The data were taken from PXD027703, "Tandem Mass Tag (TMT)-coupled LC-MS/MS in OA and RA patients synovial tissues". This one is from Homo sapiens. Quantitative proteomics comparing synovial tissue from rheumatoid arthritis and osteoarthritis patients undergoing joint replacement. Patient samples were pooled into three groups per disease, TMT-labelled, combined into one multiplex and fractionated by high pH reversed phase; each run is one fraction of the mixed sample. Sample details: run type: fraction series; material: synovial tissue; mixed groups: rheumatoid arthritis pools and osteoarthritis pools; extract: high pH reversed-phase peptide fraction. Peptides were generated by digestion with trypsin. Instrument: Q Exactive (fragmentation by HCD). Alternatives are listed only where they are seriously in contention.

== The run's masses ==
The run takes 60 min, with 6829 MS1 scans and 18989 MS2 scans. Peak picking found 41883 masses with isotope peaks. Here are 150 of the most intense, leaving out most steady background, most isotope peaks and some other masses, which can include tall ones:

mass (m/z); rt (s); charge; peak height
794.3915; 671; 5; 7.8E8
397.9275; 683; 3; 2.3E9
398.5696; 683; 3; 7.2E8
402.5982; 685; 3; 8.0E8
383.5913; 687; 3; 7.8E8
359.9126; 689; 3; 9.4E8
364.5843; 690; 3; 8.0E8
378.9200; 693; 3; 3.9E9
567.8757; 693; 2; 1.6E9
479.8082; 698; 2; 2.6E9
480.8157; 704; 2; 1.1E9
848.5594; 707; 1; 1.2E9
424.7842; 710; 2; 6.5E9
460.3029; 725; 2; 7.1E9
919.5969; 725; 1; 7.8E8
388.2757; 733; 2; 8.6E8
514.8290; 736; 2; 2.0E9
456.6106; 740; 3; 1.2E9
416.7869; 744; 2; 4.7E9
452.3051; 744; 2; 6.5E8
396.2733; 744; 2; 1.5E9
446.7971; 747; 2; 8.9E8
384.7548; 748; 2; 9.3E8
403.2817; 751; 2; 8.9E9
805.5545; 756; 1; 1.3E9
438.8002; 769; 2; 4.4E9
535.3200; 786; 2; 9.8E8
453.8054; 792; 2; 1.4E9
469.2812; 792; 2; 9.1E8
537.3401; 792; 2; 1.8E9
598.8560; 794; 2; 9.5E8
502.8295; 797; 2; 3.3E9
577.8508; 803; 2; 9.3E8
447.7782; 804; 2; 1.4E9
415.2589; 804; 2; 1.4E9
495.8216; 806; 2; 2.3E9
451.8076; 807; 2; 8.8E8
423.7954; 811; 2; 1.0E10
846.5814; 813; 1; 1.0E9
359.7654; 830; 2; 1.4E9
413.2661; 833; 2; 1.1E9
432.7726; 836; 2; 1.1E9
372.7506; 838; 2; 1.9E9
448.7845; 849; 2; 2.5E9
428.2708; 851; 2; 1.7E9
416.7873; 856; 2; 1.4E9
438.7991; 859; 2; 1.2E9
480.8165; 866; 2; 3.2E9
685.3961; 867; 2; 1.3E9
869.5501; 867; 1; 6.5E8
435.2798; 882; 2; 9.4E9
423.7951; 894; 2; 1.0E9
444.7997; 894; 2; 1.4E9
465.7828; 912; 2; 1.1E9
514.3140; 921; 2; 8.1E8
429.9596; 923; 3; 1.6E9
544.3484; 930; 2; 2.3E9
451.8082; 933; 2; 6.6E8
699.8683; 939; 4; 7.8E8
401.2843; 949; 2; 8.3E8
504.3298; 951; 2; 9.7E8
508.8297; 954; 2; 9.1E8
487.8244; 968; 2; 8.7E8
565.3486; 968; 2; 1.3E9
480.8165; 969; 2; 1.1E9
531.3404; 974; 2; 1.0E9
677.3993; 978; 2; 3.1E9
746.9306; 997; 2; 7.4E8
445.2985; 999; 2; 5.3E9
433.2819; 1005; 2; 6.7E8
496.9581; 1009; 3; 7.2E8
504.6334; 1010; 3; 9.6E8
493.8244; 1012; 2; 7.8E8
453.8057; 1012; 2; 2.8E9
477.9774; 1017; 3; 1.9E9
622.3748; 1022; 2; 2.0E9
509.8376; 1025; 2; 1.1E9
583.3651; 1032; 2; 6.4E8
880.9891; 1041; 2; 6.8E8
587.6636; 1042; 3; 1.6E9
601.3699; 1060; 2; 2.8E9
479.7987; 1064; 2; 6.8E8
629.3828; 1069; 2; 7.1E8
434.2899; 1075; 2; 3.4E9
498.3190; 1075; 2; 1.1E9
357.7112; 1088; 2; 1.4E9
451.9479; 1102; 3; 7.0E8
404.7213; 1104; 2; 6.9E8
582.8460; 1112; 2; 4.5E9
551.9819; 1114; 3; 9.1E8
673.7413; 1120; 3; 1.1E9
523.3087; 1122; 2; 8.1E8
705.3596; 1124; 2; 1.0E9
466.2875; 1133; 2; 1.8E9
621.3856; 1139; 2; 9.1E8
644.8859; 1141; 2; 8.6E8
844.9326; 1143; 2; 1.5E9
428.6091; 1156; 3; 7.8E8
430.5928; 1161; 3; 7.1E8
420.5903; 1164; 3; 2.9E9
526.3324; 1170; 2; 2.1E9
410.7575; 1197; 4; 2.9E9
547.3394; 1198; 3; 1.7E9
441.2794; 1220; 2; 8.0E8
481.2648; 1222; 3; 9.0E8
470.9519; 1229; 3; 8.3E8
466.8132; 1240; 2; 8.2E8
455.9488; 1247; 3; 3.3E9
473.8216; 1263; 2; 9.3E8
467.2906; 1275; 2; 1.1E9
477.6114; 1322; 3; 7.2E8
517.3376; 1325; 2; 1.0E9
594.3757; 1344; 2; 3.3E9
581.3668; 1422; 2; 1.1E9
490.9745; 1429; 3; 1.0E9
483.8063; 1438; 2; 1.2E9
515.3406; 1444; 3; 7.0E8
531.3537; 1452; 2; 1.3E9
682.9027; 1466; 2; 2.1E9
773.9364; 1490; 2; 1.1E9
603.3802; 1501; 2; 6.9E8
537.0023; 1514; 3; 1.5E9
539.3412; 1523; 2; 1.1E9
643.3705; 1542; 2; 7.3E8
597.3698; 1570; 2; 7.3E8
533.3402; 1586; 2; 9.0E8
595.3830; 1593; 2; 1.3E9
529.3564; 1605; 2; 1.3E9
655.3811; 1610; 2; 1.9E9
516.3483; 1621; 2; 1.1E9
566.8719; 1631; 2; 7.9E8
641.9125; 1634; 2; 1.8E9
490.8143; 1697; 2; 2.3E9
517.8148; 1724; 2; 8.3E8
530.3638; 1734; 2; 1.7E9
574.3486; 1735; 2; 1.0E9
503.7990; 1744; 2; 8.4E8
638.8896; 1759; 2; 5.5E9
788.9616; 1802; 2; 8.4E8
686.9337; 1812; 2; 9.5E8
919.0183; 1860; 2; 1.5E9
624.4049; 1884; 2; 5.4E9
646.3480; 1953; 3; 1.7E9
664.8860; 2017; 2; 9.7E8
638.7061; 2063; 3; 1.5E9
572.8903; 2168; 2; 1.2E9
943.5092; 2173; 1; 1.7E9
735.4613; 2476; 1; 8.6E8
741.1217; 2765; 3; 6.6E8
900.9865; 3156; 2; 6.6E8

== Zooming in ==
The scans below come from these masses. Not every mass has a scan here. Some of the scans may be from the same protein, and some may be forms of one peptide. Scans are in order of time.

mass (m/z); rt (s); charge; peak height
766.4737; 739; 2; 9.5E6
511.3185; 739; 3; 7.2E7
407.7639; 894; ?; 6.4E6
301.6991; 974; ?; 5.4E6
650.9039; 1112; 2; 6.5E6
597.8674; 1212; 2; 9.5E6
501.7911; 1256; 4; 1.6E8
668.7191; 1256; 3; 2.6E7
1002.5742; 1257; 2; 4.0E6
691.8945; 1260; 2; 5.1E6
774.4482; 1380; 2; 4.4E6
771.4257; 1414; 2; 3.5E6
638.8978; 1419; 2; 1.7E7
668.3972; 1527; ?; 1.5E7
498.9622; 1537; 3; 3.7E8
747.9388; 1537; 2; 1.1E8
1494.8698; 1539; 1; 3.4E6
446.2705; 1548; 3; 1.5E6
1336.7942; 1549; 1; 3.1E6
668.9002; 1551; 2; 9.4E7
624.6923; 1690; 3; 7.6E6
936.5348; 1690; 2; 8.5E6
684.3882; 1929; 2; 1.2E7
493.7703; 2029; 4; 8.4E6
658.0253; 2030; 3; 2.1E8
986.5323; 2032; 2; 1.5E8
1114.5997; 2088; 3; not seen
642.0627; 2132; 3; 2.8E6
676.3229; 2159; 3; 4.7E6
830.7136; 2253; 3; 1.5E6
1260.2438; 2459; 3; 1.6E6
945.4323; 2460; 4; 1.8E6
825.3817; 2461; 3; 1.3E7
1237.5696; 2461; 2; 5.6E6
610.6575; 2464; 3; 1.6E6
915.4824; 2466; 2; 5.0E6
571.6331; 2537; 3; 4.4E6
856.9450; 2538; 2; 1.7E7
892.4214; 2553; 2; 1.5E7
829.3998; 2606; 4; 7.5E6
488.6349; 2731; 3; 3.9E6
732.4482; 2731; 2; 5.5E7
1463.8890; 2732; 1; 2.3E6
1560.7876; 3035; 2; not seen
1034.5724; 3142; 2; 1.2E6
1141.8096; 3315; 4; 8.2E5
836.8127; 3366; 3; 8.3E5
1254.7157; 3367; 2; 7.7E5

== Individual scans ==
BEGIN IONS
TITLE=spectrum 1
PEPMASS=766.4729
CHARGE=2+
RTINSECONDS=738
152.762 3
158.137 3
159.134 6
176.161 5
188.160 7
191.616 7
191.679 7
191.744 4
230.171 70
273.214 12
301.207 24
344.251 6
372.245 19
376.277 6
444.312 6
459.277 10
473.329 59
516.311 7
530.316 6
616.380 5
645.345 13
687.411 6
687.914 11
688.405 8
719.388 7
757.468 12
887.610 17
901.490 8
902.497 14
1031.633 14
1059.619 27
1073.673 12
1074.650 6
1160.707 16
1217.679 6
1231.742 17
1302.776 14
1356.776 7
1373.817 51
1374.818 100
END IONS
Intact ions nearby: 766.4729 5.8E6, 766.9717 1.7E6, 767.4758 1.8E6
Matched peaks: 376.277: y1+ +K(+229.16), 473.329: y2+ +P, 887.610: y4+ +GK(+229.16), 444.312: y4++, 1073.673: y6+ +GE, 1160.707: y7+ +S, 1231.742: y8+ +A, 616.380: y8++, 301.207: b1+ +(+229.16)-A, 372.245: b2+ +A, 459.277: b3+ +S, 645.345: b5+ +GE, 1059.619: b7+ +GK(+229.16), 530.316: b7++, 273.214: a1+, 344.251: a2+, 1031.633: a7+, 757.468: precursor-H2O++, 230.171: intact tag
Call: (+229.16)-AASGEGK(+229.16)PK(+229.16)
Match confidence: confident, 99%
Source protein: Histone H1.3 (H1-3, P16402)

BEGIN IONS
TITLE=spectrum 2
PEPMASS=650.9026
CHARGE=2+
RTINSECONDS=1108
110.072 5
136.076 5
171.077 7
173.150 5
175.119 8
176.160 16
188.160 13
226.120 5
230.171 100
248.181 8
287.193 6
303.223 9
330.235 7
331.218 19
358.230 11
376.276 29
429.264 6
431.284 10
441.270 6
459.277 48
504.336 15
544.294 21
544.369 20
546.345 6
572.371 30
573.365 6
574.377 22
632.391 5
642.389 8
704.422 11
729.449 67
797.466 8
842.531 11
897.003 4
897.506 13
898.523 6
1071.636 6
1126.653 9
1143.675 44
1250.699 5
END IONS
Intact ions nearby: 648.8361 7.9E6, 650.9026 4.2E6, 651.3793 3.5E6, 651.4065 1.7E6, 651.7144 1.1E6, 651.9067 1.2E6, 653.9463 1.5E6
Matched peaks: 376.276: y1+ +K(+229.16), 504.336: y2+ +Q, 632.391: y3+ +Q, 729.449: y4+ +P, 842.531: y5+ +L, 331.218: b1+ +(+229.16)-T, 459.277: b2+ +Q, 797.466: b5+ +LPQ, 441.270: b2-H2O+, 303.223: a1+, 431.284: a2+, 544.369: a3+, 642.389: precursor-NH3++, 226.120: PQ internal, 230.171: intact tag
Call: (+229.16)-TQLPQQK(+229.16)
Match confidence: confident, 99%
Source protein: Tripartite motif-containing protein 72 (TRIM72, Q6ZMU5)

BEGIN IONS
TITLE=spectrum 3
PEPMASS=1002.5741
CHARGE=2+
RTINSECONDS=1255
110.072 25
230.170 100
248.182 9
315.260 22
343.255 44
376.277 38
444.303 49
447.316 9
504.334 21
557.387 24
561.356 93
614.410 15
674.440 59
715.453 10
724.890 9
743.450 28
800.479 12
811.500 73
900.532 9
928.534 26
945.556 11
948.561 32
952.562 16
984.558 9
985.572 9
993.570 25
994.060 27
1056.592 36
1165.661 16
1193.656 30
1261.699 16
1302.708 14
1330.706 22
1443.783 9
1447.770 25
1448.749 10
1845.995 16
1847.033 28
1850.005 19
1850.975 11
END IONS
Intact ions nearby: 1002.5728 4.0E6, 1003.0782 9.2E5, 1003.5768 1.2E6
Matched peaks: 376.277: y1+ +K(+229.16), 447.316: y2+ +A, 504.334: y3+ +G, 561.356: y4+ +G, 674.440: y5+ +L, 811.500: y6+ +H, 948.561: y7+ +H, 1261.699: y10+ +GQQ, 1447.770: y12+ +GE, 343.255: b1+ +(+229.16)-L, 444.303: b2+ +T, 557.387: b3+ +I, 614.410: b4+ +G, 743.450: b5+ +E, 800.479: b6+ +G, 928.534: b7+ +Q, 1056.592: b8+ +Q, 1193.656: b9+ +H, 1330.706: b10+ +H, 1443.783: b11+ +L, 315.260: a1+, 715.453: a5+, 900.532: a7+, 1165.661: a9+, 1302.708: a10+, 993.570: precursor-H2O++, 994.060: precursor-NH3++, 110.072: H immonium, 230.170: intact tag
Call: (+229.16)-LTIGEGQQHHLGGAK(+229.16)
Match confidence: confident, 99%
Source protein: Fibrinogen gamma chain (FGG, P02679)

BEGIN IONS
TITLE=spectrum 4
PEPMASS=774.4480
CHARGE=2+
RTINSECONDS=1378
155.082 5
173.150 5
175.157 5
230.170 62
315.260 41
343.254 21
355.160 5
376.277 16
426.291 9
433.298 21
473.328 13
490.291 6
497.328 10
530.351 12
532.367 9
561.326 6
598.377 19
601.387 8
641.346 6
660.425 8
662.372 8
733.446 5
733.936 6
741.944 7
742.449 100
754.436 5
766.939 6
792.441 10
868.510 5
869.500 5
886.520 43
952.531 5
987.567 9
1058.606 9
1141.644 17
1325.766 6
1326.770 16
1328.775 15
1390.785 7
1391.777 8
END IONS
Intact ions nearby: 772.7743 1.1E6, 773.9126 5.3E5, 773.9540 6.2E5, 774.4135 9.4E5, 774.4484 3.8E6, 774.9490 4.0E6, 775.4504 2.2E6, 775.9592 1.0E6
Matched peaks: 376.277: y1+ +K(+229.16), 433.298: y2+ +G, 532.367: y3+ +V, 660.425: y4+ +Q, 886.520: y6+ +PE, 987.567: y7+ +T, 1058.606: y8+ +A, 343.254: b1+ +(+229.16)-I, 490.291: b2+ +M(+15.99), 561.326: b3+ +A, 662.372: b4+ +T, 868.510: y6-H2O+, 869.500: y6-NH3+, 1141.644: y9-CH4SO+, 426.291: b2-CH4SO+, 497.328: b3-CH4SO+, 598.377: b4-CH4SO+, 952.531: b7-CH4SO+, 315.260: a1+, 742.449: precursor-CH4SO++, 355.160: PEQ internal, 230.170: intact tag
Call: (+229.16)-IM(+15.99)ATPEQVGK(+229.16)
Match confidence: confident, 99%
Source protein: X-ray repair cross-complementing protein 6 (XRCC6, P12956)

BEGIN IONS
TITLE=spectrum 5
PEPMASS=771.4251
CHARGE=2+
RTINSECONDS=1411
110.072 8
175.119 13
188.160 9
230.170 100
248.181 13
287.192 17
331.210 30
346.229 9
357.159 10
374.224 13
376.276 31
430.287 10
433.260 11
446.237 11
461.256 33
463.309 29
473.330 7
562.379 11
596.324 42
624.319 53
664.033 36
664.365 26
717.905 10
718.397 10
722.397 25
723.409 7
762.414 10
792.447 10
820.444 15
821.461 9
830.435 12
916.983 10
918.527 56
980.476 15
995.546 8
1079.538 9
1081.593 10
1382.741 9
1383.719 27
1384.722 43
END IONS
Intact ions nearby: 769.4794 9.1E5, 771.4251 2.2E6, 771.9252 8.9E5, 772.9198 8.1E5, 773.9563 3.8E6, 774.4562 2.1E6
Matched peaks: 376.276: y1+ +K(+229.16), 463.309: y2+ +S, 562.379: y3+ +V, 918.527: y6+ +PVC(+57.02), 1081.593: y7+ +Y, 287.192: b1+ +(+229.16)-G, 374.224: b2+ +S, 461.256: b3+ +S, 624.319: b4+ +Y, 820.444: b6+ +PV, 980.476: b7+ +C(+57.02), 1079.538: b8+ +V, 346.229: a2+, 433.260: a3+, 596.324: a4+, 792.447: a6+, 762.414: precursor-H2O++, 357.159: PVC(+57.02) internal, 230.170: intact tag
Call: (+229.16)-GSSYPVC(+57.02)VSK(+229.16)
Match confidence: confident, 99%
Source protein: 2'-5'-oligoadenylate synthase 1 (OAS1, P00973)

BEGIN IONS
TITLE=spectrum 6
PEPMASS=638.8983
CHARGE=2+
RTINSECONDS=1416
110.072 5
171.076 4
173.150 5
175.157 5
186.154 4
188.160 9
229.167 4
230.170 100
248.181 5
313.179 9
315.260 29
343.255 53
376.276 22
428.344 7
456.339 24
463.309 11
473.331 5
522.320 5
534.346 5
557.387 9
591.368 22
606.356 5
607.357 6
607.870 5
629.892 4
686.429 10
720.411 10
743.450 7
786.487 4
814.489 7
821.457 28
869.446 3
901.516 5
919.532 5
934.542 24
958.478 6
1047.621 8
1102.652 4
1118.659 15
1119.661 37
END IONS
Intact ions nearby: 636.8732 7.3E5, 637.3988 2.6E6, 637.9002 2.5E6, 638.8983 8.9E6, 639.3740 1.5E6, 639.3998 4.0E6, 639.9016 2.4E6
Matched peaks: 376.276: y1+ +K(+229.16), 463.309: y2+ +S, 534.346: y3+ +A, 591.368: y4+ +G, 720.411: y5+ +E, 821.457: y6+ +T, 934.542: y7+ +I, 343.255: b1+ +(+229.16)-L, 456.339: b2+ +I, 557.387: b3+ +T, 686.429: b4+ +E, 743.450: b5+ +G, 814.489: b6+ +A, 901.516: b7+ +S, 315.260: a1+, 428.344: a2+, 786.487: a6+, 629.892: precursor-H2O++, 230.170: intact tag
Call: (+229.16)-LITEGASK(+229.16)
Match confidence: confident, 99%
Source protein: Isocitrate dehydrogenase [NAD] subunit alpha, mitochondrial (IDH3A, P50213)

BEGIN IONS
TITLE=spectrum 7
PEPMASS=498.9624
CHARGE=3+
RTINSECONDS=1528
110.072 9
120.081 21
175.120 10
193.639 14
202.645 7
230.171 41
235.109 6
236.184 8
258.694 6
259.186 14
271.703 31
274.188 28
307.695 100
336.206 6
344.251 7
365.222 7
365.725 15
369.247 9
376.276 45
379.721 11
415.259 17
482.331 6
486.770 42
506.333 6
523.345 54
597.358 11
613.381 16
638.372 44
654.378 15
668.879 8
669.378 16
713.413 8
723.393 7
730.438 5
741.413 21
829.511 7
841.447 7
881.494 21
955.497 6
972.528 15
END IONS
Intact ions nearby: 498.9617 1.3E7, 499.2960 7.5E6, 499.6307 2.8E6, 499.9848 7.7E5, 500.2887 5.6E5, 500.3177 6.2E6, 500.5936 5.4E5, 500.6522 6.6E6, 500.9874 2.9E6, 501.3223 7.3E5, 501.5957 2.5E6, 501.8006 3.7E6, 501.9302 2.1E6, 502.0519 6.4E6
Matched peaks: 376.276: y1+ +K(+229.16), 523.345: y2+ +F, 638.372: y3+ +D, 881.494: y6+ +GSV, 193.639: b1++ +(+229.16)-R, 307.695: b3++ +LD, 336.206: b4++ +G, 379.721: b5++ +S, 972.528: b7+ +VD, 486.770: b7++, 482.331: b2-NH3+, 597.358: b3-NH3+, 654.378: b4-NH3+, 741.413: b5-NH3+, 120.081: F immonium, 230.171: intact tag
Call: (+229.16)-RLDGSVDFK(+229.16)
Match confidence: confident, 99%
Source protein: Fibrinogen gamma chain (FGG, P02679)

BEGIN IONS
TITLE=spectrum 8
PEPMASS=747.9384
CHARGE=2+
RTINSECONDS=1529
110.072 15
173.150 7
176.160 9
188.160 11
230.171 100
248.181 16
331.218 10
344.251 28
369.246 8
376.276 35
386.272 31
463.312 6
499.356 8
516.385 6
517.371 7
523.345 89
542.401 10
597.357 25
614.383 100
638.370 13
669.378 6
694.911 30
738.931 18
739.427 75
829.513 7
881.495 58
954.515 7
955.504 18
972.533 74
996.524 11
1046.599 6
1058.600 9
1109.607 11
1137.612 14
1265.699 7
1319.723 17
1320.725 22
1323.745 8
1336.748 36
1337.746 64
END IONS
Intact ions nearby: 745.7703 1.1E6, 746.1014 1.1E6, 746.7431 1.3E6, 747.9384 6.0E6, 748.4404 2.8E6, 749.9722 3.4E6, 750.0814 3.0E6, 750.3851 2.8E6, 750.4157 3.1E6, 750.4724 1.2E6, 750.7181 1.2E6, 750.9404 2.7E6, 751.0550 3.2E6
The same neutral mass as scan 7, at another charge and at about the same time. Shared peaks include scan 7's b7+, y1+, y2+, y3+ and y6+.
Matched peaks: 376.276: y1+ +K(+229.16), 523.345: y2+ +F, 638.370: y3+ +D, 881.495: y6+ +GSV, 996.524: y7+ +D, 1109.607: y8+ +L, 386.272: b1+ +(+229.16)-R, 499.356: b2+ +L, 614.383: b3+ +D, 972.533: b7+, 597.357: b3-NH3+, 954.515: b7-H2O+, 955.504: b7-NH3+, 738.931: precursor-H2O++, 739.427: precursor-NH3++, 230.171: intact tag
Call: (+229.16)-RLDGSVDFK(+229.16)
Match confidence: confident, 99%
Source protein: Fibrinogen gamma chain (FGG, P02679)

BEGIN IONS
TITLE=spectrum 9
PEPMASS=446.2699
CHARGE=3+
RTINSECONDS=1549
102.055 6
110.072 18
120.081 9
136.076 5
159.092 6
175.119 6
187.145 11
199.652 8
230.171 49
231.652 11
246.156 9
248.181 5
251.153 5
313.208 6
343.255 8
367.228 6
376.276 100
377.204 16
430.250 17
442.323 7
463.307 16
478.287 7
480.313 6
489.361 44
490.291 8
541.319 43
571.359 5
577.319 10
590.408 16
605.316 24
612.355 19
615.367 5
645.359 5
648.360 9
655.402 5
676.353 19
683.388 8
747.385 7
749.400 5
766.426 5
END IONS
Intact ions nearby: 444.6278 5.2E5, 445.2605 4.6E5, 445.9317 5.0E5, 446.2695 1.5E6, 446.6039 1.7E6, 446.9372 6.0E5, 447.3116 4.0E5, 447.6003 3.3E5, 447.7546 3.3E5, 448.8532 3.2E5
Matched peaks: 376.276: y1+ +K(+229.16), 489.361: y2+ +L, 590.408: y3+ +T, 377.204: b1+ +(+229.16)-M(+15.99), 490.291: b2+ +I, 605.316: b3+ +D, 676.353: b4+ +A, 747.385: b5+ +A, 541.319: b3-CH4SO+, 612.355: b4-CH4SO+, 683.388: b5-CH4SO+, 577.319: a3+, 648.360: a4+, 230.171: intact tag
Call: (+229.16)-M(+15.99)IDAATLK(+229.16)
Match confidence: confident, 98%
Source protein: Fibrinogen gamma chain (FGG, P02679) (or a close relative)

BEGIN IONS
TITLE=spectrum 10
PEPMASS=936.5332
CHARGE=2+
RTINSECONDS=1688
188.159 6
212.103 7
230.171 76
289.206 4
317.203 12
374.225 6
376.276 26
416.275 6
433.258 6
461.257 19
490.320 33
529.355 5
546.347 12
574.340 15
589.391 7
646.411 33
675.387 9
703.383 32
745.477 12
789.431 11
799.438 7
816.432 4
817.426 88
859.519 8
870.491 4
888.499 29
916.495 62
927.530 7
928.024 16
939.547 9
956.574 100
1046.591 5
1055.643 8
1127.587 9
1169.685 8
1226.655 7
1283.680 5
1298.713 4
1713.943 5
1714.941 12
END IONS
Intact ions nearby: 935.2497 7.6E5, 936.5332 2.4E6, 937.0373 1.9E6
Matched peaks: 376.276: y1+ +K(+229.16), 490.320: y2+ +N, 589.391: y3+ +V, 646.411: y4+ +G, 745.477: y5+ +V, 859.519: y6+ +N, 956.574: y7+ +P, 1055.643: y8+ +V, 1169.685: y9+ +N, 317.203: b1+ +(+229.16)-S, 374.225: b2+ +G, 461.257: b3+ +S, 574.340: b4+ +L, 703.383: b5+ +E, 817.426: b6+ +N, 916.495: b7+ +V, 1127.587: b9+ +PN, 1226.655: b10+ +V, 1283.680: b11+ +G, 939.547: y7-NH3+, 289.206: a1+, 433.258: a3+, 546.347: a4+, 675.387: a5+, 789.431: a6+, 888.499: a7+, 927.530: precursor-H2O++, 928.024: precursor-NH3++, 212.103: PN internal, 230.171: intact tag
Call: (+229.16)-SGSLENVPNVGVNK(+229.16)
Match confidence: confident, 99%
Source protein: Biliverdin reductase A (BLVRA, P53004)

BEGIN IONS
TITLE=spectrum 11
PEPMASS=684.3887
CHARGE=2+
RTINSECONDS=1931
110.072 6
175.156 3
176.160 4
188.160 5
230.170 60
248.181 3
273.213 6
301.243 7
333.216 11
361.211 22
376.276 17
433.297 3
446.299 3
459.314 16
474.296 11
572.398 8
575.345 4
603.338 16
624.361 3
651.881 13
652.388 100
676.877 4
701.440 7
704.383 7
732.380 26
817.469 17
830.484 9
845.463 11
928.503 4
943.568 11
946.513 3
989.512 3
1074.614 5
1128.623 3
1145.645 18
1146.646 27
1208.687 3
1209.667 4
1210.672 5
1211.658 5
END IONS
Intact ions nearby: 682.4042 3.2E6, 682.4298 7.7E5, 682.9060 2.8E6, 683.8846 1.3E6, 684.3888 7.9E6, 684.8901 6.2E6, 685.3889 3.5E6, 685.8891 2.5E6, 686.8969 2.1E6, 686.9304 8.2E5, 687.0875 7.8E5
Matched peaks: 376.276: y1+ +K(+229.16), 361.211: b1+ +(+229.16)-M, 474.296: b2+ +L, 603.338: b3+ +E, 732.380: b4+ +E, 845.463: b5+ +I, 459.314: y2-CH4SO+, 572.398: y3-CH4SO+, 701.440: y4-CH4SO+, 830.484: y5-CH4SO+, 943.568: y6-CH4SO+, 928.503: b6-CH4SO+, 333.216: a1+, 446.299: a2+, 575.345: a3+, 704.383: a4+, 817.469: a5+, 652.388: precursor-CH4SO++, 230.170: intact tag
Call: (+229.16)-MLEEIM(+15.99)K(+229.16)
Match confidence: confident, 99%
Source protein: Fibrinogen gamma chain (FGG, P02679)

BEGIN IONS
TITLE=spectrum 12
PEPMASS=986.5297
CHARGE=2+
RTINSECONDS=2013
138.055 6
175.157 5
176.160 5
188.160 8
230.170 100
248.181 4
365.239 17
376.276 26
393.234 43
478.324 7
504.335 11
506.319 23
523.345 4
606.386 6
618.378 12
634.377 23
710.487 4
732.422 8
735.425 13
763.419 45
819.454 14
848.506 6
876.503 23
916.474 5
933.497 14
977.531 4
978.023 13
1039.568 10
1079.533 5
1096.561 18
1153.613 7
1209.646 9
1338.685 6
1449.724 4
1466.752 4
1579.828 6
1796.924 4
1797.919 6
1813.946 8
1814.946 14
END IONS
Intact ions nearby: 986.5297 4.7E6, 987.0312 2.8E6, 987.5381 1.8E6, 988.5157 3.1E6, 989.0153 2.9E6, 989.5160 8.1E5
Matched peaks: 376.276: y1+ +K(+229.16), 504.335: y2+ +Q, 618.378: y3+ +N, 732.422: y4+ +N, 819.454: y5+ +S, 933.497: y6+ +N, 1096.561: y7+ +Y, 1209.646: y8+ +I, 1338.685: y9+ +E, 1466.752: y10+ +Q, 1579.828: y11+ +L, 393.234: b1+ +(+229.16)-Y, 506.319: b2+ +L, 634.377: b3+ +Q, 763.419: b4+ +E, 876.503: b5+ +I, 1039.568: b6+ +Y, 1153.613: b7+ +N, 916.474: y6-NH3+, 1079.533: y7-NH3+, 1449.724: y10-NH3+, 365.239: a1+, 478.324: a2+, 606.386: a3+, 735.425: a4+, 848.506: a5+, 977.531: precursor-H2O++, 978.023: precursor-NH3++, 230.170: intact tag
Call: (+229.16)-YLQEIYNSNNQK(+229.16)
Match confidence: confident, 99%
Source protein: Fibrinogen gamma chain (FGG, P02679)

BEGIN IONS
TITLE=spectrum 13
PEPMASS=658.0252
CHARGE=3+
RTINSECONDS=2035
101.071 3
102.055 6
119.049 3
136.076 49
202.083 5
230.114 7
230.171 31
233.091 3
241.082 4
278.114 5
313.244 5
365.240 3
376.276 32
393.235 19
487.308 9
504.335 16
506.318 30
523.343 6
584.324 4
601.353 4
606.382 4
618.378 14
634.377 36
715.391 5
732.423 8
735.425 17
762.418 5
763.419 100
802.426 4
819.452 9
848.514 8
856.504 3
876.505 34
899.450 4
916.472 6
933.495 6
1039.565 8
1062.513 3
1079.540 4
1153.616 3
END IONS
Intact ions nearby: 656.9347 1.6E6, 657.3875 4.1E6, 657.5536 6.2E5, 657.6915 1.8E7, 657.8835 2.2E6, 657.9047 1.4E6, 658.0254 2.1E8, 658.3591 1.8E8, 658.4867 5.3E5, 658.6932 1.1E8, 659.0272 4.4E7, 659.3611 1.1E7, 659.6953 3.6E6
The same neutral mass as scan 12, at another charge and at about the same time. Recurring here: that scan's b6+, b7+, y1+, y2+, y3+, y4+, y5+ and y6+.
Matched peaks: 376.276: y1+ +K(+229.16), 504.335: y2+ +Q, 618.378: y3+ +N, 732.423: y4+ +N, 819.452: y5+ +S, 933.495: y6+ +N, 393.235: b1+ +(+229.16)-Y, 506.318: b2+ +L, 634.377: b3+ +Q, 763.419: b4+ +E, 876.505: b5+ +I, 1039.565: b6+ +Y, 1153.616: b7+ +N, 487.308: y2-NH3+, 601.353: y3-NH3+, 715.391: y4-NH3+, 802.426: y5-NH3+, 916.472: y6-NH3+, 1079.540: y7-NH3+, 365.240: a1+, 606.382: a3+, 735.425: a4+, 848.514: a5+, 202.083: NS internal, 278.114: YN internal, 101.071: Q immonium, 102.055: E immonium, 136.076: Y immonium, 230.171: intact tag
Call: (+229.16)-YLQEIYNSNNQK(+229.16)
Match confidence: confident, 99%
Source protein: Fibrinogen gamma chain (FGG, P02679)

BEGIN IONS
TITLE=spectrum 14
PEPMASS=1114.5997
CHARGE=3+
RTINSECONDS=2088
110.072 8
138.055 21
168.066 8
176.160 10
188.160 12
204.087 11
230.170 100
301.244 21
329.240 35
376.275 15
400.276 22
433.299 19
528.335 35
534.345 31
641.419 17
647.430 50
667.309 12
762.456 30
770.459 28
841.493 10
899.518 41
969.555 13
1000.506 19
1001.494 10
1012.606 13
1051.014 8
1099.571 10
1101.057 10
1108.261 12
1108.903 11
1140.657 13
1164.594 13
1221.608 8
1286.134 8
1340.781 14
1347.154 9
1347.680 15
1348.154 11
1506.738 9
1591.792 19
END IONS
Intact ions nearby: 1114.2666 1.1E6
Matched peaks: 376.275: y1+ +K(+229.16), 433.299: y2+ +G, 534.345: y3+ +T, 647.430: y4+ +I, 762.456: y5+ +D, 899.518: y6+ +H, 1012.606: y7+ +I, 1140.657: y8+ +Q, 1340.781: y10+ +TV, 329.240: b1+ +(+229.16)-V, 400.276: b2+ +A, 528.335: b3+ +Q, 641.419: b4+ +L, 770.459: b5+ +E, 841.493: b6+ +A, 969.555: b7+ +Q, 301.244: a1+, 110.072: H immonium, 230.170: intact tag
Call: (+229.16)-VAQLEAQCQEPCK(+229.16)DTVQIHDITGK(+229.16)
Match confidence: confident, 99%
Source protein: Fibrinogen gamma chain (FGG, P02679)

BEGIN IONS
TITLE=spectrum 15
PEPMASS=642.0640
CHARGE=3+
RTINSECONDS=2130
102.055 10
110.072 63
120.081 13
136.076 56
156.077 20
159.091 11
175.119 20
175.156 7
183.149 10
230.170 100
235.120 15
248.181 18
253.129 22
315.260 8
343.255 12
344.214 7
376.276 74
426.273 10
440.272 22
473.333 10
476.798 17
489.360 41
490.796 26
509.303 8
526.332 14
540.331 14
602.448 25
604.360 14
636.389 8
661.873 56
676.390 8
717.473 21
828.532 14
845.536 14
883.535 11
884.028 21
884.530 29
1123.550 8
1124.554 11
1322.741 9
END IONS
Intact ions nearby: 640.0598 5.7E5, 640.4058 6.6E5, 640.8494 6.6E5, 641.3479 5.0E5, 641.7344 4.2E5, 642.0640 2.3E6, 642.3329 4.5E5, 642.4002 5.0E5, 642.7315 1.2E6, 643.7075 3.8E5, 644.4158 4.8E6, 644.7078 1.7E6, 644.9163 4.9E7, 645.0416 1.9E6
Matched peaks: 376.276: y1+ +K(+229.16), 489.360: y2+ +L, 602.448: y3+ +I, 717.473: y4+ +D, 845.536: y5+ +Q, 440.272: b3++ +(+229.16)-K(+229.16)YE, 490.796: b4++ +T, 540.331: b5++ +V, 604.360: b6++ +Q, 1322.741: b7+ +D, 661.873: b7++, 636.389: precursor-NH3+++, 102.055: E immonium, 136.076: Y immonium, 230.170: intact tag
Call: (+229.16)-K(+229.16)YETVQDILK(+229.16)
Match confidence: confident, 99%
Source protein: DNA topoisomerase 2-beta (TOP2B, Q02880)

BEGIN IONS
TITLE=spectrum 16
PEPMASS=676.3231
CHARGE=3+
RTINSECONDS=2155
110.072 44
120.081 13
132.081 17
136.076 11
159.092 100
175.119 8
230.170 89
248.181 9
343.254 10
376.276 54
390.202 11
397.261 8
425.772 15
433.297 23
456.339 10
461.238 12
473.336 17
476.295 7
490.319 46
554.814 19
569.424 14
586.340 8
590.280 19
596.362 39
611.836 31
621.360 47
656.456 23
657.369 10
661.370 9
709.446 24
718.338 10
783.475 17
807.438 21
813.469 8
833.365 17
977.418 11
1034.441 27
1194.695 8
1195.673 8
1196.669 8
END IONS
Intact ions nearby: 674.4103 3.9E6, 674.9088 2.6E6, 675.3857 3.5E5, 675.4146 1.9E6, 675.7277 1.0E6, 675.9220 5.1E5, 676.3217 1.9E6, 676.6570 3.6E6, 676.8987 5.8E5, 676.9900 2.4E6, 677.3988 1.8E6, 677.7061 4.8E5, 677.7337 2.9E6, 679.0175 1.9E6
Matched peaks: 376.276: y1+ +K(+229.16), 490.319: y2+ +N, 621.360: y3+ +M, 807.438: y4+ +W, 390.202: b1+ +(+229.16)-C(+57.02), 461.238: b2+ +A, 590.280: b3+ +E, 718.338: b4+ +Q, 833.365: b5+ +D, 977.418: b7+ +GS, 1034.441: b8+ +G, 159.092: W immonium, 230.170: intact tag
Call: (+229.16)-C(+57.02)AEQDGSGWWMNK(+229.16)
Match confidence: confident, 99%
Source protein: Fibrinogen gamma chain (FGG, P02679)

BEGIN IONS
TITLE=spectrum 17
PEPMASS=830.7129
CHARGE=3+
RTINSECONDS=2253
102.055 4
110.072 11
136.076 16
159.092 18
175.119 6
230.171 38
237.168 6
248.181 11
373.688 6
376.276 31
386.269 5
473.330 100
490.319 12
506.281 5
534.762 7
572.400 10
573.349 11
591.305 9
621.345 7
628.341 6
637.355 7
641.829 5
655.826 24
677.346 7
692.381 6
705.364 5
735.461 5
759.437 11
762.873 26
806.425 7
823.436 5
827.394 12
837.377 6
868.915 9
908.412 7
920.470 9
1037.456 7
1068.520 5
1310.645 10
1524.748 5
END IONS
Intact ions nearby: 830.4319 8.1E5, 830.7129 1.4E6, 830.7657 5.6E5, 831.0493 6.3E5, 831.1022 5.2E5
Matched peaks: 376.276: y1+ +K(+229.16), 490.319: y2+ +N, 637.355: y3+ +M(+15.99), 823.436: y4+ +W, 506.281: b2+ +(+229.16)-FE, 677.346: b4+ +GN, 837.377: b5+ +C(+57.02), 908.412: b6+ +A, 1037.456: b7+ +E, 759.437: y4-CH4SO+, 102.055: E immonium, 159.092: W immonium, 230.171: intact tag
Call: (+229.16)-FEGNC(+57.02)AEQDGSGWWM(+15.99)NK(+229.16)
Match confidence: confident, 99%
Source protein: Fibrinogen gamma chain (FGG, P02679)

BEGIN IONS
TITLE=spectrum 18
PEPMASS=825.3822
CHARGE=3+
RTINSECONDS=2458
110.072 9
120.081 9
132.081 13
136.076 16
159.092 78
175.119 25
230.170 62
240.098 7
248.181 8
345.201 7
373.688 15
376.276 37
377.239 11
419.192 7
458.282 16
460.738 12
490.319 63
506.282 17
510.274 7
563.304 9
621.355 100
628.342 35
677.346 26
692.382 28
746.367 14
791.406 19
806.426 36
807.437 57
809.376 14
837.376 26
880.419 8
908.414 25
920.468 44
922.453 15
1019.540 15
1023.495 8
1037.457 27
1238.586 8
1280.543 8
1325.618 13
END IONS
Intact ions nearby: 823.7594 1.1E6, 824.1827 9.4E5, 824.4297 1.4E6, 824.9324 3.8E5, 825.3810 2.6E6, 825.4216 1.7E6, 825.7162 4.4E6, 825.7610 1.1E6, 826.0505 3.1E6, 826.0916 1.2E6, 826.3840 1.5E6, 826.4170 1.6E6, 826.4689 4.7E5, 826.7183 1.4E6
Against scan 17, the neutral mass is about 15.99 Da lighter. Recurring here: that scan's b2+, b4+, b5+, b6+, b7+, y1+ and y2+. Moved by the same mass: scan 17's y3+ to 621.355, y4+ to 807.437.
Matched peaks: 376.276: y1+ +K(+229.16), 490.319: y2+ +N, 621.355: y3+ +M, 807.437: y4+ +W, 377.239: b1+ +(+229.16)-F, 506.282: b2+ +E, 563.304: b3+ +G, 677.346: b4+ +N, 837.376: b5+ +C(+57.02), 908.414: b6+ +A, 1037.457: b7+ +E, 1280.543: b9+ +QD, 880.419: a6+, 120.081: F immonium, 159.092: W immonium, 230.170: intact tag
Call: (+229.16)-FEGNC(+57.02)AEQDGSGWWMNK(+229.16)
Match confidence: confident, 99%
Source protein: Fibrinogen gamma chain (FGG, P02679)

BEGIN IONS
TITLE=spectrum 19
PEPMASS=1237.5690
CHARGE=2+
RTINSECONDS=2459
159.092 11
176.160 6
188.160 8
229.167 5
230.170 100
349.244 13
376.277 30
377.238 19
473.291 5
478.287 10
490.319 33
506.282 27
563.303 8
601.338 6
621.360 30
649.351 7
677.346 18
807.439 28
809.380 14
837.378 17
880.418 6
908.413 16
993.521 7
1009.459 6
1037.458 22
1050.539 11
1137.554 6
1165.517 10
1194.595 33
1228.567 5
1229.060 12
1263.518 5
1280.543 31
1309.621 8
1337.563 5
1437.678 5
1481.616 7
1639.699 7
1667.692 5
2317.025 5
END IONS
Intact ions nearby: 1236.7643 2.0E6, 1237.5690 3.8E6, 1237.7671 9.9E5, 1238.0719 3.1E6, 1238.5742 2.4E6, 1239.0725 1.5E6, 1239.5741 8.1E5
The same neutral mass as scan 18, in a different charge state and at about the same time. Shared peaks include that scan's b5+, b6+, b7+, b9+, y1+, y2+, y3+ and y4+.
Matched peaks: 376.277: y1+ +K(+229.16), 490.319: y2+ +N, 621.360: y3+ +M, 807.439: y4+ +W, 993.521: y5+ +W, 1050.539: y6+ +G, 1194.595: y8+ +GS, 1309.621: y9+ +D, 1437.678: y10+ +Q, 377.238: b1+ +(+229.16)-F, 506.282: b2+ +E, 563.303: b3+ +G, 677.346: b4+ +N, 837.378: b5+ +C(+57.02), 908.413: b6+ +A, 1037.458: b7+ +E, 1165.517: b8+ +Q, 1280.543: b9+ +D, 1337.563: b10+ +G, 1481.616: b12+ +SG, 1667.692: b13+ +W, 473.291: y2-NH3+, 1263.518: b9-NH3+, 349.244: a1+, 478.287: a2+, 649.351: a4+, 809.380: a5+, 880.418: a6+, 1009.459: a7+, 1639.699: a13+, 1228.567: precursor-H2O++, 1229.060: precursor-NH3++, 159.092: W immonium, 230.170: intact tag
Call: (+229.16)-FEGNC(+57.02)AEQDGSGWWMNK(+229.16)
Match confidence: confident, 99%
Source protein: Fibrinogen gamma chain (FGG, P02679)

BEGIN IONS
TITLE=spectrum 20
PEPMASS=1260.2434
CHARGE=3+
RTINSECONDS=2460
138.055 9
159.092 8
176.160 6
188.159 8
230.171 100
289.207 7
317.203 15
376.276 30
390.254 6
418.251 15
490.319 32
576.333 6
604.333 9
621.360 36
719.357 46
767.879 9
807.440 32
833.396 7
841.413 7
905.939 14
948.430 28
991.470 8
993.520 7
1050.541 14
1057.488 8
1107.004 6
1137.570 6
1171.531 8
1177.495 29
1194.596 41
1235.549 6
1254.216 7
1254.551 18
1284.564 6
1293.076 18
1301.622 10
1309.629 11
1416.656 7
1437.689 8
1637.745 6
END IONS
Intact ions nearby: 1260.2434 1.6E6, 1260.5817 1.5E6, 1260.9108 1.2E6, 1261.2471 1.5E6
Relative to scan 18, this peptide measures about 1304.58 Da heavier. Shared peaks include scan 18's y1+, y2+, y3+ and y4+.
Matched peaks: 376.276: y1+ +K(+229.16), 490.319: y2+ +N, 621.360: y3+ +M, 807.440: y4+ +W, 993.520: y5+ +W, 1050.541: y6+ +G, 1137.570: y7+ +S, 1194.596: y8+ +G, 1309.629: y9+ +D, 1437.689: y10+ +Q, 1637.745: y12+ +AE, 1301.622: y18++, 317.203: b1+ +(+229.16)-S, 418.251: b2+ +T, 604.333: b3+ +W, 719.357: b4+ +D, 833.396: b5+ +N, 948.430: b6+ +D, 1177.495: b8+ +ND, 767.879: b9++ +K(+229.16), 841.413: b10++ +F, 905.939: b11++ +E, 991.470: b13++ +GN, 1107.004: b15++ +C(+57.02)A, 1171.531: b16++ +E, 1235.549: b17++ +Q, 1293.076: b18++ +D, 1284.564: b18-NH3++, 289.207: a1+, 390.254: a2+, 576.333: a3+, 159.092: W immonium, 230.171: intact tag
Call: (+229.16)-STWDNDNDK(+229.16)FEGNC(+57.02)AEQDGSGWWMNK(+229.16)
Match confidence: confident, 99%
Source protein: Fibrinogen gamma chain (FGG, P02679)

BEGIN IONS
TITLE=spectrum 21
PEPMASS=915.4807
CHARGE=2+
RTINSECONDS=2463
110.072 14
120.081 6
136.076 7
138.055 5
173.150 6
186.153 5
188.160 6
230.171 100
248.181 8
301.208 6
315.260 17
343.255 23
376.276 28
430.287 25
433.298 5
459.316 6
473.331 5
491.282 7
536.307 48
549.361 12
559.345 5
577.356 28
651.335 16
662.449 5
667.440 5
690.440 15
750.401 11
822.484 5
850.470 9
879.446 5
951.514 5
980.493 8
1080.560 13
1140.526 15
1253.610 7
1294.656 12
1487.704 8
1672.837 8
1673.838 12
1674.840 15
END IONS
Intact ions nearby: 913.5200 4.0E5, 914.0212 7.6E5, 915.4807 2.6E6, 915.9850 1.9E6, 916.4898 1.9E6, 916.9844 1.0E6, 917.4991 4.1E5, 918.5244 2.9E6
Matched peaks: 376.276: y1+ +K(+229.16), 536.307: y2+ +C(+57.02), 651.335: y3+ +D, 750.401: y4+ +V, 879.446: y5+ +E, 980.493: y6+ +T, 1140.526: y7+ +C(+57.02), 1253.610: y8+ +I, 1487.704: y10+ +SF, 343.255: b1+ +(+229.16)-L, 430.287: b2+ +S, 577.356: b3+ +F, 690.440: b4+ +I, 850.470: b5+ +C(+57.02), 951.514: b6+ +T, 1080.560: b7+ +E, 1294.656: b9+ +VD, 559.345: b3-H2O+, 315.260: a1+, 549.361: a3+, 662.449: a4+, 120.081: F immonium, 230.171: intact tag
Call: (+229.16)-LSFIC(+57.02)TEVDC(+57.02)K(+229.16)
Match confidence: confident, 99%
Source protein: Fermitin family homolog 2 (FERMT2, Q96AC1)

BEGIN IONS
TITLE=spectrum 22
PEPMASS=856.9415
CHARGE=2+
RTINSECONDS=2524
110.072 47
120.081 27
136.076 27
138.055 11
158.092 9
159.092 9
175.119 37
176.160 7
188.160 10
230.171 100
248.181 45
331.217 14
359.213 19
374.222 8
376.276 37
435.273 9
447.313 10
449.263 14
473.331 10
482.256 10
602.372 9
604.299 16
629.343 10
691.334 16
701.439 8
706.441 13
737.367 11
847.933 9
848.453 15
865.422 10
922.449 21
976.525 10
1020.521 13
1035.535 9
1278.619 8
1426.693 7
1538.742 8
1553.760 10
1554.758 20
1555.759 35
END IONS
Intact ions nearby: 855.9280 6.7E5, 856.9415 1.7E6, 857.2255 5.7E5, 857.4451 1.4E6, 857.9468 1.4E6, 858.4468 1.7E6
Matched peaks: 175.119: y1+ +R, 435.273: y3+ +FL, 848.453: y7+, 976.525: y8+ +Q, 1426.693: y12+, 374.222: b2+ +(+229.16)-GS, 737.367: b5+ +FSE, 865.422: b6+ +Q, 922.449: b7+ +G, 1035.535: b8+ +I, 1278.619: b10+ +NE, 158.092: y1-NH3+, 847.933: precursor-H2O++, 120.081: F immonium, 230.171: intact tag
Call: (+229.16)-GSFSEQGINEFLR
Match confidence: confident, 99%
Source protein: Protein disulfide-isomerase A6 (PDIA6, Q15084)

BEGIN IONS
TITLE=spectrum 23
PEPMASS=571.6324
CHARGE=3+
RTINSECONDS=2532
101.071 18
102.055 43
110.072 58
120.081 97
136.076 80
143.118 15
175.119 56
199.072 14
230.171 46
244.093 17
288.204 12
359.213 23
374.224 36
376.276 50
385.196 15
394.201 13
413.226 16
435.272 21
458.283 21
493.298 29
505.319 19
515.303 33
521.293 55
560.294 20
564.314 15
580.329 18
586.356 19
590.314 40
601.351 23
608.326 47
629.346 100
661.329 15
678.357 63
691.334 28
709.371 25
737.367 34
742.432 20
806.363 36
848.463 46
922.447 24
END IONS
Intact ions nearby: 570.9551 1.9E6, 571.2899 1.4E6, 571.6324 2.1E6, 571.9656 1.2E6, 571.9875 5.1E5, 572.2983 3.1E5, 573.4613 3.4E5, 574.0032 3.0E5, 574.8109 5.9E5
The same neutral mass as scan 22, in a different charge state and at about the same time. Recurring here: that scan's b2+, b5+, b7+, y1+, y3+ and y7+.
Matched peaks: 175.119: y1+ +R, 288.204: y2+ +L, 435.272: y3+ +F, 564.314: y4+ +E, 678.357: y5+ +N, 848.463: y7+ +GI, 374.224: b2+ +(+229.16)-GS, 521.293: b3+ +F, 608.326: b4+ +S, 737.367: b5+ +E, 922.447: b7+ +QG, 661.329: y5-NH3+, 590.314: b4-H2O+, 493.298: a3+, 580.329: a4+, 709.371: a5+, 244.093: NE internal, 101.071: Q immonium, 102.055: E immonium, 120.081: F immonium, 230.171: intact tag
Call: (+229.16)-GSFSEQGINEFLR
Match confidence: confident, 99%
Source protein: Protein disulfide-isomerase A6 (PDIA6, Q15084)

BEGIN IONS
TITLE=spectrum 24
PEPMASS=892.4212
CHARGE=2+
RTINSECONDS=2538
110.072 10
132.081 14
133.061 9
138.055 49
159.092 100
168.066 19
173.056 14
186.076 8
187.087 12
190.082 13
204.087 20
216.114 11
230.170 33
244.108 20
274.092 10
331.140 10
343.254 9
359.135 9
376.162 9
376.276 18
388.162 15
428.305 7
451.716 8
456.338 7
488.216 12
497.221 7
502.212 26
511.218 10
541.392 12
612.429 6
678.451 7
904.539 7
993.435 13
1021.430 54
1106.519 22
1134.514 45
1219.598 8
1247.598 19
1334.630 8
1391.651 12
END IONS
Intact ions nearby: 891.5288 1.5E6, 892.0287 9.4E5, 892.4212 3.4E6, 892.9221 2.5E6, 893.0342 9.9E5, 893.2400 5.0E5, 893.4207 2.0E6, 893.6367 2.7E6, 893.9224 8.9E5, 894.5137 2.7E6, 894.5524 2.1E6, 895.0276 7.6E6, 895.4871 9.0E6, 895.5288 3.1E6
Matched peaks: -
Call: not identified

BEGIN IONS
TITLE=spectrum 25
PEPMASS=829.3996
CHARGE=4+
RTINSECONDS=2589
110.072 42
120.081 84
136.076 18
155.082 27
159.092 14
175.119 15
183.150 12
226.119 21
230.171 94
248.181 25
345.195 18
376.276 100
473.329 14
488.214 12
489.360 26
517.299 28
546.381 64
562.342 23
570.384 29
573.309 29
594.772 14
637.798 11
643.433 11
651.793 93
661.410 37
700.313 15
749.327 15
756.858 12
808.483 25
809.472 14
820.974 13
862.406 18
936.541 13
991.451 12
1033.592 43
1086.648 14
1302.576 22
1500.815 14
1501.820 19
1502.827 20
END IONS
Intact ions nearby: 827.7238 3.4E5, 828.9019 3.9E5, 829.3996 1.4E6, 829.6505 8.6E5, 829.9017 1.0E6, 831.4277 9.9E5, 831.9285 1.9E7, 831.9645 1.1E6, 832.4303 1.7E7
Matched peaks: -
Call: unknown

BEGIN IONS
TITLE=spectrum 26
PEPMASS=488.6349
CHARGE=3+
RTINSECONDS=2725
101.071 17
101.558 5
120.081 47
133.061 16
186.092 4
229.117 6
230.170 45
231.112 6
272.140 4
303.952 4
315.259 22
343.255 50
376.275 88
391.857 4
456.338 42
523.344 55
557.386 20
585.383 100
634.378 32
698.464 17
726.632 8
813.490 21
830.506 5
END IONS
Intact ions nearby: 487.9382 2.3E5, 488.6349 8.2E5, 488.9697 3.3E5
Matched peaks: 376.275: y1+ +K(+229.16), 523.344: y2+ +F, 343.255: b1+ +(+229.16)-I, 456.338: b2+ +L, 585.383: b3+ +E, 698.464: b4+ +L, 813.490: b5+ +D, 634.378: y3-NH3+, 315.259: a1+, 557.386: a3+, 229.117: LD internal, 101.071: Q immonium, 120.081: F immonium, 230.170: intact tag
Call: (+229.16)-ILELDQFK(+229.16)
Match confidence: confident, 99%
Source protein: X-ray repair cross-complementing protein 6 (XRCC6, P12956)

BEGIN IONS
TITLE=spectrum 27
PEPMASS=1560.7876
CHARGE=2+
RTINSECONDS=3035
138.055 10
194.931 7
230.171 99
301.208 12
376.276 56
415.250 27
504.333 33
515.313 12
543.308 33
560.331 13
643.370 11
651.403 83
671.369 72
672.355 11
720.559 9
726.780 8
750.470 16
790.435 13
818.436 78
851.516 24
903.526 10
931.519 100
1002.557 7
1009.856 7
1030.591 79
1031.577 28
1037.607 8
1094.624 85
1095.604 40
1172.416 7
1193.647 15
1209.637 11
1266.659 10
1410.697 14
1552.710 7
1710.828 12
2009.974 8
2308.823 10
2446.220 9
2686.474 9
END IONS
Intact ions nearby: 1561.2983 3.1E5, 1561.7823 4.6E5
Matched peaks: 376.276: y1+ +K(+229.16), 504.333: y2+ +Q, 651.403: y3+ +F, 750.470: y4+ +V, 851.516: y5+ +T, 1037.607: y6+ +W, 1094.624: y7+ +G, 1209.637: y8+ +N(+0.98), 1266.659: y9+ +G, 1410.697: y11+ +GS, 301.208: b1+ +(+229.16)-A, 415.250: b2+ +N, 543.308: b3+ +Q, 671.369: b4+ +Q, 818.436: b5+ +F, 931.519: b6+ +L, 1030.591: b7+ +V, 1193.647: b8+ +Y, 1710.828: b12+, 515.313: a3+, 643.370: a4+, 790.435: a5+, 903.526: a6+, 230.171: intact tag
Call: (+229.16)-ANQQFLVYC(+57.02)EIDGSGN(+0.98)GWTVFQK(+229.16)
Match confidence: confident, 98%
Source protein: Fibrinogen gamma chain (FGG, P02679)

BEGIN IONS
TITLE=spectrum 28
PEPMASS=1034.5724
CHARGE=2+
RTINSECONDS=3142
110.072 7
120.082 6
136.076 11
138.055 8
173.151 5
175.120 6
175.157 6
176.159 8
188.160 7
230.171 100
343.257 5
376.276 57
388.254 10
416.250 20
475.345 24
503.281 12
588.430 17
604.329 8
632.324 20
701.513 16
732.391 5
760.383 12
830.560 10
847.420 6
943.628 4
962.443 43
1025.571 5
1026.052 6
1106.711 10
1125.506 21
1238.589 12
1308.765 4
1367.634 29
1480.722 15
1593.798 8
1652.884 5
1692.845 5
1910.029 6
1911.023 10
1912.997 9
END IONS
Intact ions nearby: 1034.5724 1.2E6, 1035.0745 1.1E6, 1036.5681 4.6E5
Matched peaks: 376.276: y1+ +K(+229.16), 475.345: y2+ +V, 588.430: y3+ +L, 701.513: y4+ +L, 830.560: y5+ +E, 1106.711: y7+ +YL, 1308.765: y9+ +SD, 1652.884: y12+ +SEQ, 416.250: b1+ +(+229.16)-W, 503.281: b2+ +S, 632.324: b3+ +E, 760.383: b4+ +Q, 847.420: b5+ +S, 962.443: b6+ +D, 1125.506: b7+ +Y, 1238.589: b8+ +L, 1367.634: b9+ +E, 1480.722: b10+ +L, 1593.798: b11+ +L, 388.254: a1+, 604.329: a3+, 732.391: a4+, 1025.571: precursor-H2O++, 1026.052: precursor-NH3++, 136.076: Y immonium, 230.171: intact tag
Call: (+229.16)-WSEQSDYLELLVK(+229.16)
Match confidence: confident, 99%
Source protein: Leukocyte-associated immunoglobulin-like receptor 1 (LAIR1, Q6GTX8)

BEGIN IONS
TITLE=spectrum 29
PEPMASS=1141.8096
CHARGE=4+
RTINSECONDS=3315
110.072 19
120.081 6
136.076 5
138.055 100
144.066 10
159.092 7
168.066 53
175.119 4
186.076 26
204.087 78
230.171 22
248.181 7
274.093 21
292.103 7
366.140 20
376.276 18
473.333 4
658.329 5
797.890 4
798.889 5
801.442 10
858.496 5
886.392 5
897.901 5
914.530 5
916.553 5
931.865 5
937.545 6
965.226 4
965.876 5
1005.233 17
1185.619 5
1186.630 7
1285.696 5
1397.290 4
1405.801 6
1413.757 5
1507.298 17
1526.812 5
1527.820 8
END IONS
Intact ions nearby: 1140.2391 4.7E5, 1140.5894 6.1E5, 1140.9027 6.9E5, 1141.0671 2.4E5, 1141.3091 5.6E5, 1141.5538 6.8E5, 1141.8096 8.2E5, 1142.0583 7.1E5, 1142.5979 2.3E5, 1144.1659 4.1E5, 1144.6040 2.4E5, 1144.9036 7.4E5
Matched peaks: 376.276: y1+ +K(+229.16), 916.553: b4+, 801.442: b10++, 914.530: b12++ +IL, 138.055: HexNAc fragment oxonium, 144.066: HexNAc fragment oxonium, 168.066: HexNAc-2H2O oxonium, 186.076: HexNAc-H2O oxonium, 204.087: HexNAc oxonium, 274.093: NeuAc-H2O oxonium, 292.103: NeuAc oxonium, 366.140: HexHexNAc oxonium, 937.545: Y0+++, 1005.233: Y1+++, 1405.801: Y0++, 110.072: H immonium, 230.171: intact tag
Call: (+229.16)-VDK(+229.16)DLQSLEDILHQVEN(+1751.62)K(+229.16) at M+2
Match confidence: probable, 90%
Source protein: Fibrinogen gamma chain (FGG, P02679)

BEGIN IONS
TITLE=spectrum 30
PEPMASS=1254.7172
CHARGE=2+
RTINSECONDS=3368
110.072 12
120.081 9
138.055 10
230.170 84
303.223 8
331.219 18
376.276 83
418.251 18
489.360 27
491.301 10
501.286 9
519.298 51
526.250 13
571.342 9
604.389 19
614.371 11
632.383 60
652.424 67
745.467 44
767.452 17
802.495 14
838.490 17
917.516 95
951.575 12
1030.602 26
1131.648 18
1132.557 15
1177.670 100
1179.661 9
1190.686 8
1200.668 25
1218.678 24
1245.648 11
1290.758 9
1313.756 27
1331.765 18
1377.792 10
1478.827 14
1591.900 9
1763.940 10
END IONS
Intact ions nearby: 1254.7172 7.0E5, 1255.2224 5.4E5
Matched peaks: 376.276: y1+ +K(+229.16), 489.360: y2+ +I, 652.424: y3+ +Y, 767.452: y4+ +D, 838.490: y5+ +A, 951.575: y6+ +L, 1177.670: y8+ +PE, 1290.758: y9+ +I, 1377.792: y10+ +S, 1478.827: y11+ +T, 331.219: b1+ +(+229.16)-T, 418.251: b2+ +S, 519.298: b3+ +T, 632.383: b4+ +I, 745.467: b5+ +L, 802.495: b6+ +G, 917.516: b7+ +D, 1030.602: b8+ +I, 1131.648: b9+ +T, 1218.678: b10+ +S, 1331.765: b11+ +I, 501.286: b3-H2O+, 614.371: b4-H2O+, 1200.668: b10-H2O+, 1313.756: b11-H2O+, 303.223: a1+, 491.301: a3+, 604.389: a4+, 1190.686: a10+, 526.250: PELAD internal, 230.170: intact tag
Call: (+229.16)-TSTILGDITSIPELADYIK(+229.16)
Match confidence: confident, 99%
Source protein: Fermitin family homolog 2 (FERMT2, Q96AC1)

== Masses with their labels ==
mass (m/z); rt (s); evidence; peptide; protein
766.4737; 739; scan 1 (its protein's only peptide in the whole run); (+229.16)-AASGEGK(+229.16)PK(+229.16); H1-3 (rests on one peptide)
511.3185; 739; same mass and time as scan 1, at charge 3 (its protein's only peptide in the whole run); (+229.16)-AASGEGK(+229.16)PK(+229.16); H1-3 (rests on one peptide)
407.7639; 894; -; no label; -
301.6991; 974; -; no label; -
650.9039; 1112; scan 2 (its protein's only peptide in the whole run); (+229.16)-TQLPQQK(+229.16); TRIM72 (rests on one peptide)
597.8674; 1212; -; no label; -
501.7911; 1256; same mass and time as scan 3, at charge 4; (+229.16)-LTIGEGQQHHLGGAK(+229.16); FGG
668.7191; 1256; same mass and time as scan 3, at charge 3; (+229.16)-LTIGEGQQHHLGGAK(+229.16); FGG
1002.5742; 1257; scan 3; (+229.16)-LTIGEGQQHHLGGAK(+229.16); FGG
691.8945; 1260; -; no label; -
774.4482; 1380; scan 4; (+229.16)-IM(+15.99)ATPEQVGK(+229.16); XRCC6
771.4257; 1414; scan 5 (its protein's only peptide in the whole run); (+229.16)-GSSYPVC(+57.02)VSK(+229.16); OAS1 (rests on one peptide)
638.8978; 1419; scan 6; (+229.16)-LITEGASK(+229.16); IDH3A
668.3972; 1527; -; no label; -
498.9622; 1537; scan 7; (+229.16)-RLDGSVDFK(+229.16); FGG
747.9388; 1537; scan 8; (+229.16)-RLDGSVDFK(+229.16); FGG
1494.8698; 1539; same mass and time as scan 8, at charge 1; (+229.16)-RLDGSVDFK(+229.16); FGG
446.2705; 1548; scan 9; (+229.16)-M(+15.99)IDAATLK(+229.16); FGG (or a close relative)
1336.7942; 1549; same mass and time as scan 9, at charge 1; (+229.16)-M(+15.99)IDAATLK(+229.16); FGG (or a close relative)
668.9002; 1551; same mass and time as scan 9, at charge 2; (+229.16)-M(+15.99)IDAATLK(+229.16); FGG (or a close relative)
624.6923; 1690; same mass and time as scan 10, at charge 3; (+229.16)-SGSLENVPNVGVNK(+229.16); BLVRA
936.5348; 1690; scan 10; (+229.16)-SGSLENVPNVGVNK(+229.16); BLVRA
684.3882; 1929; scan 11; (+229.16)-MLEEIM(+15.99)K(+229.16); FGG
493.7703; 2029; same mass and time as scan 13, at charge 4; (+229.16)-YLQEIYNSNNQK(+229.16); FGG
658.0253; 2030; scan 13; (+229.16)-YLQEIYNSNNQK(+229.16); FGG
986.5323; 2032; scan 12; (+229.16)-YLQEIYNSNNQK(+229.16); FGG
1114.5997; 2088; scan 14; (+229.16)-VAQLEAQCQEPCK(+229.16)DTVQIHDITGK(+229.16); FGG
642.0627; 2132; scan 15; (+229.16)-K(+229.16)YETVQDILK(+229.16); TOP2B
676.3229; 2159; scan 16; (+229.16)-C(+57.02)AEQDGSGWWMNK(+229.16); FGG
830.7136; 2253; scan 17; (+229.16)-FEGNC(+57.02)AEQDGSGWWM(+15.99)NK(+229.16); FGG
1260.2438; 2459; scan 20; (+229.16)-STWDNDNDK(+229.16)FEGNC(+57.02)AEQDGSGWWMNK(+229.16); FGG
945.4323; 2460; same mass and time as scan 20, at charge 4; (+229.16)-STWDNDNDK(+229.16)FEGNC(+57.02)AEQDGSGWWMNK(+229.16); FGG
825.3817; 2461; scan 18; (+229.16)-FEGNC(+57.02)AEQDGSGWWMNK(+229.16); FGG
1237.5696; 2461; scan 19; (+229.16)-FEGNC(+57.02)AEQDGSGWWMNK(+229.16); FGG
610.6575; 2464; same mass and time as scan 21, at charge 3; (+229.16)-LSFIC(+57.02)TEVDC(+57.02)K(+229.16); FERMT2
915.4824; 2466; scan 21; (+229.16)-LSFIC(+57.02)TEVDC(+57.02)K(+229.16); FERMT2
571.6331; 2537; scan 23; (+229.16)-GSFSEQGINEFLR; PDIA6
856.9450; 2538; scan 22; (+229.16)-GSFSEQGINEFLR; PDIA6
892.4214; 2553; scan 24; no label; -
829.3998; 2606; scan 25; no label; -
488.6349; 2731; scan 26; (+229.16)-ILELDQFK(+229.16); XRCC6
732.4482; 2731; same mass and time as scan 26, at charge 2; (+229.16)-ILELDQFK(+229.16); XRCC6
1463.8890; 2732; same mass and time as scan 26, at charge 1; (+229.16)-ILELDQFK(+229.16); XRCC6
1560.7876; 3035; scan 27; (+229.16)-ANQQFLVYC(+57.02)EIDGSGN(+0.98)GWTVFQK(+229.16); FGG
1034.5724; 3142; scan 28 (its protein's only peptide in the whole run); (+229.16)-WSEQSDYLELLVK(+229.16); LAIR1 (rests on one peptide)
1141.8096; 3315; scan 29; (+229.16)-VDK(+229.16)DLQSLEDILHQVEN(+1751.62)K(+229.16) at M+2; FGG
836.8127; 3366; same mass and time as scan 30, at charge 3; (+229.16)-TSTILGDITSIPELADYIK(+229.16); FERMT2
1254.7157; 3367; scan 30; (+229.16)-TSTILGDITSIPELADYIK(+229.16); FERMT2

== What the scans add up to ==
- Scans 3, 7, 8, 9, 11, 12, 13, 14, 16, 17, 18, 19, 20, 27 and 29: 11 peptides of Fibrinogen gamma chain (FGG, P02679). These scans cover residues 62-79, 104-111, 115-121, 135-146, 154-177, 200-231, 339-364 and 418-432 of its 453 residues. 1 of the peptides could also come from a close relative.
- Scans 4 and 26: 2 peptides of X-ray repair cross-complementing protein 6 (XRCC6, P12956). These scans cover residues 116-123 and 452-461 of its 609 residues.
- Scans 21 and 30: 2 peptides of Fermitin family homolog 2 (FERMT2, Q96AC1). These scans cover residues 362-380 and 634-644 of its 680 residues.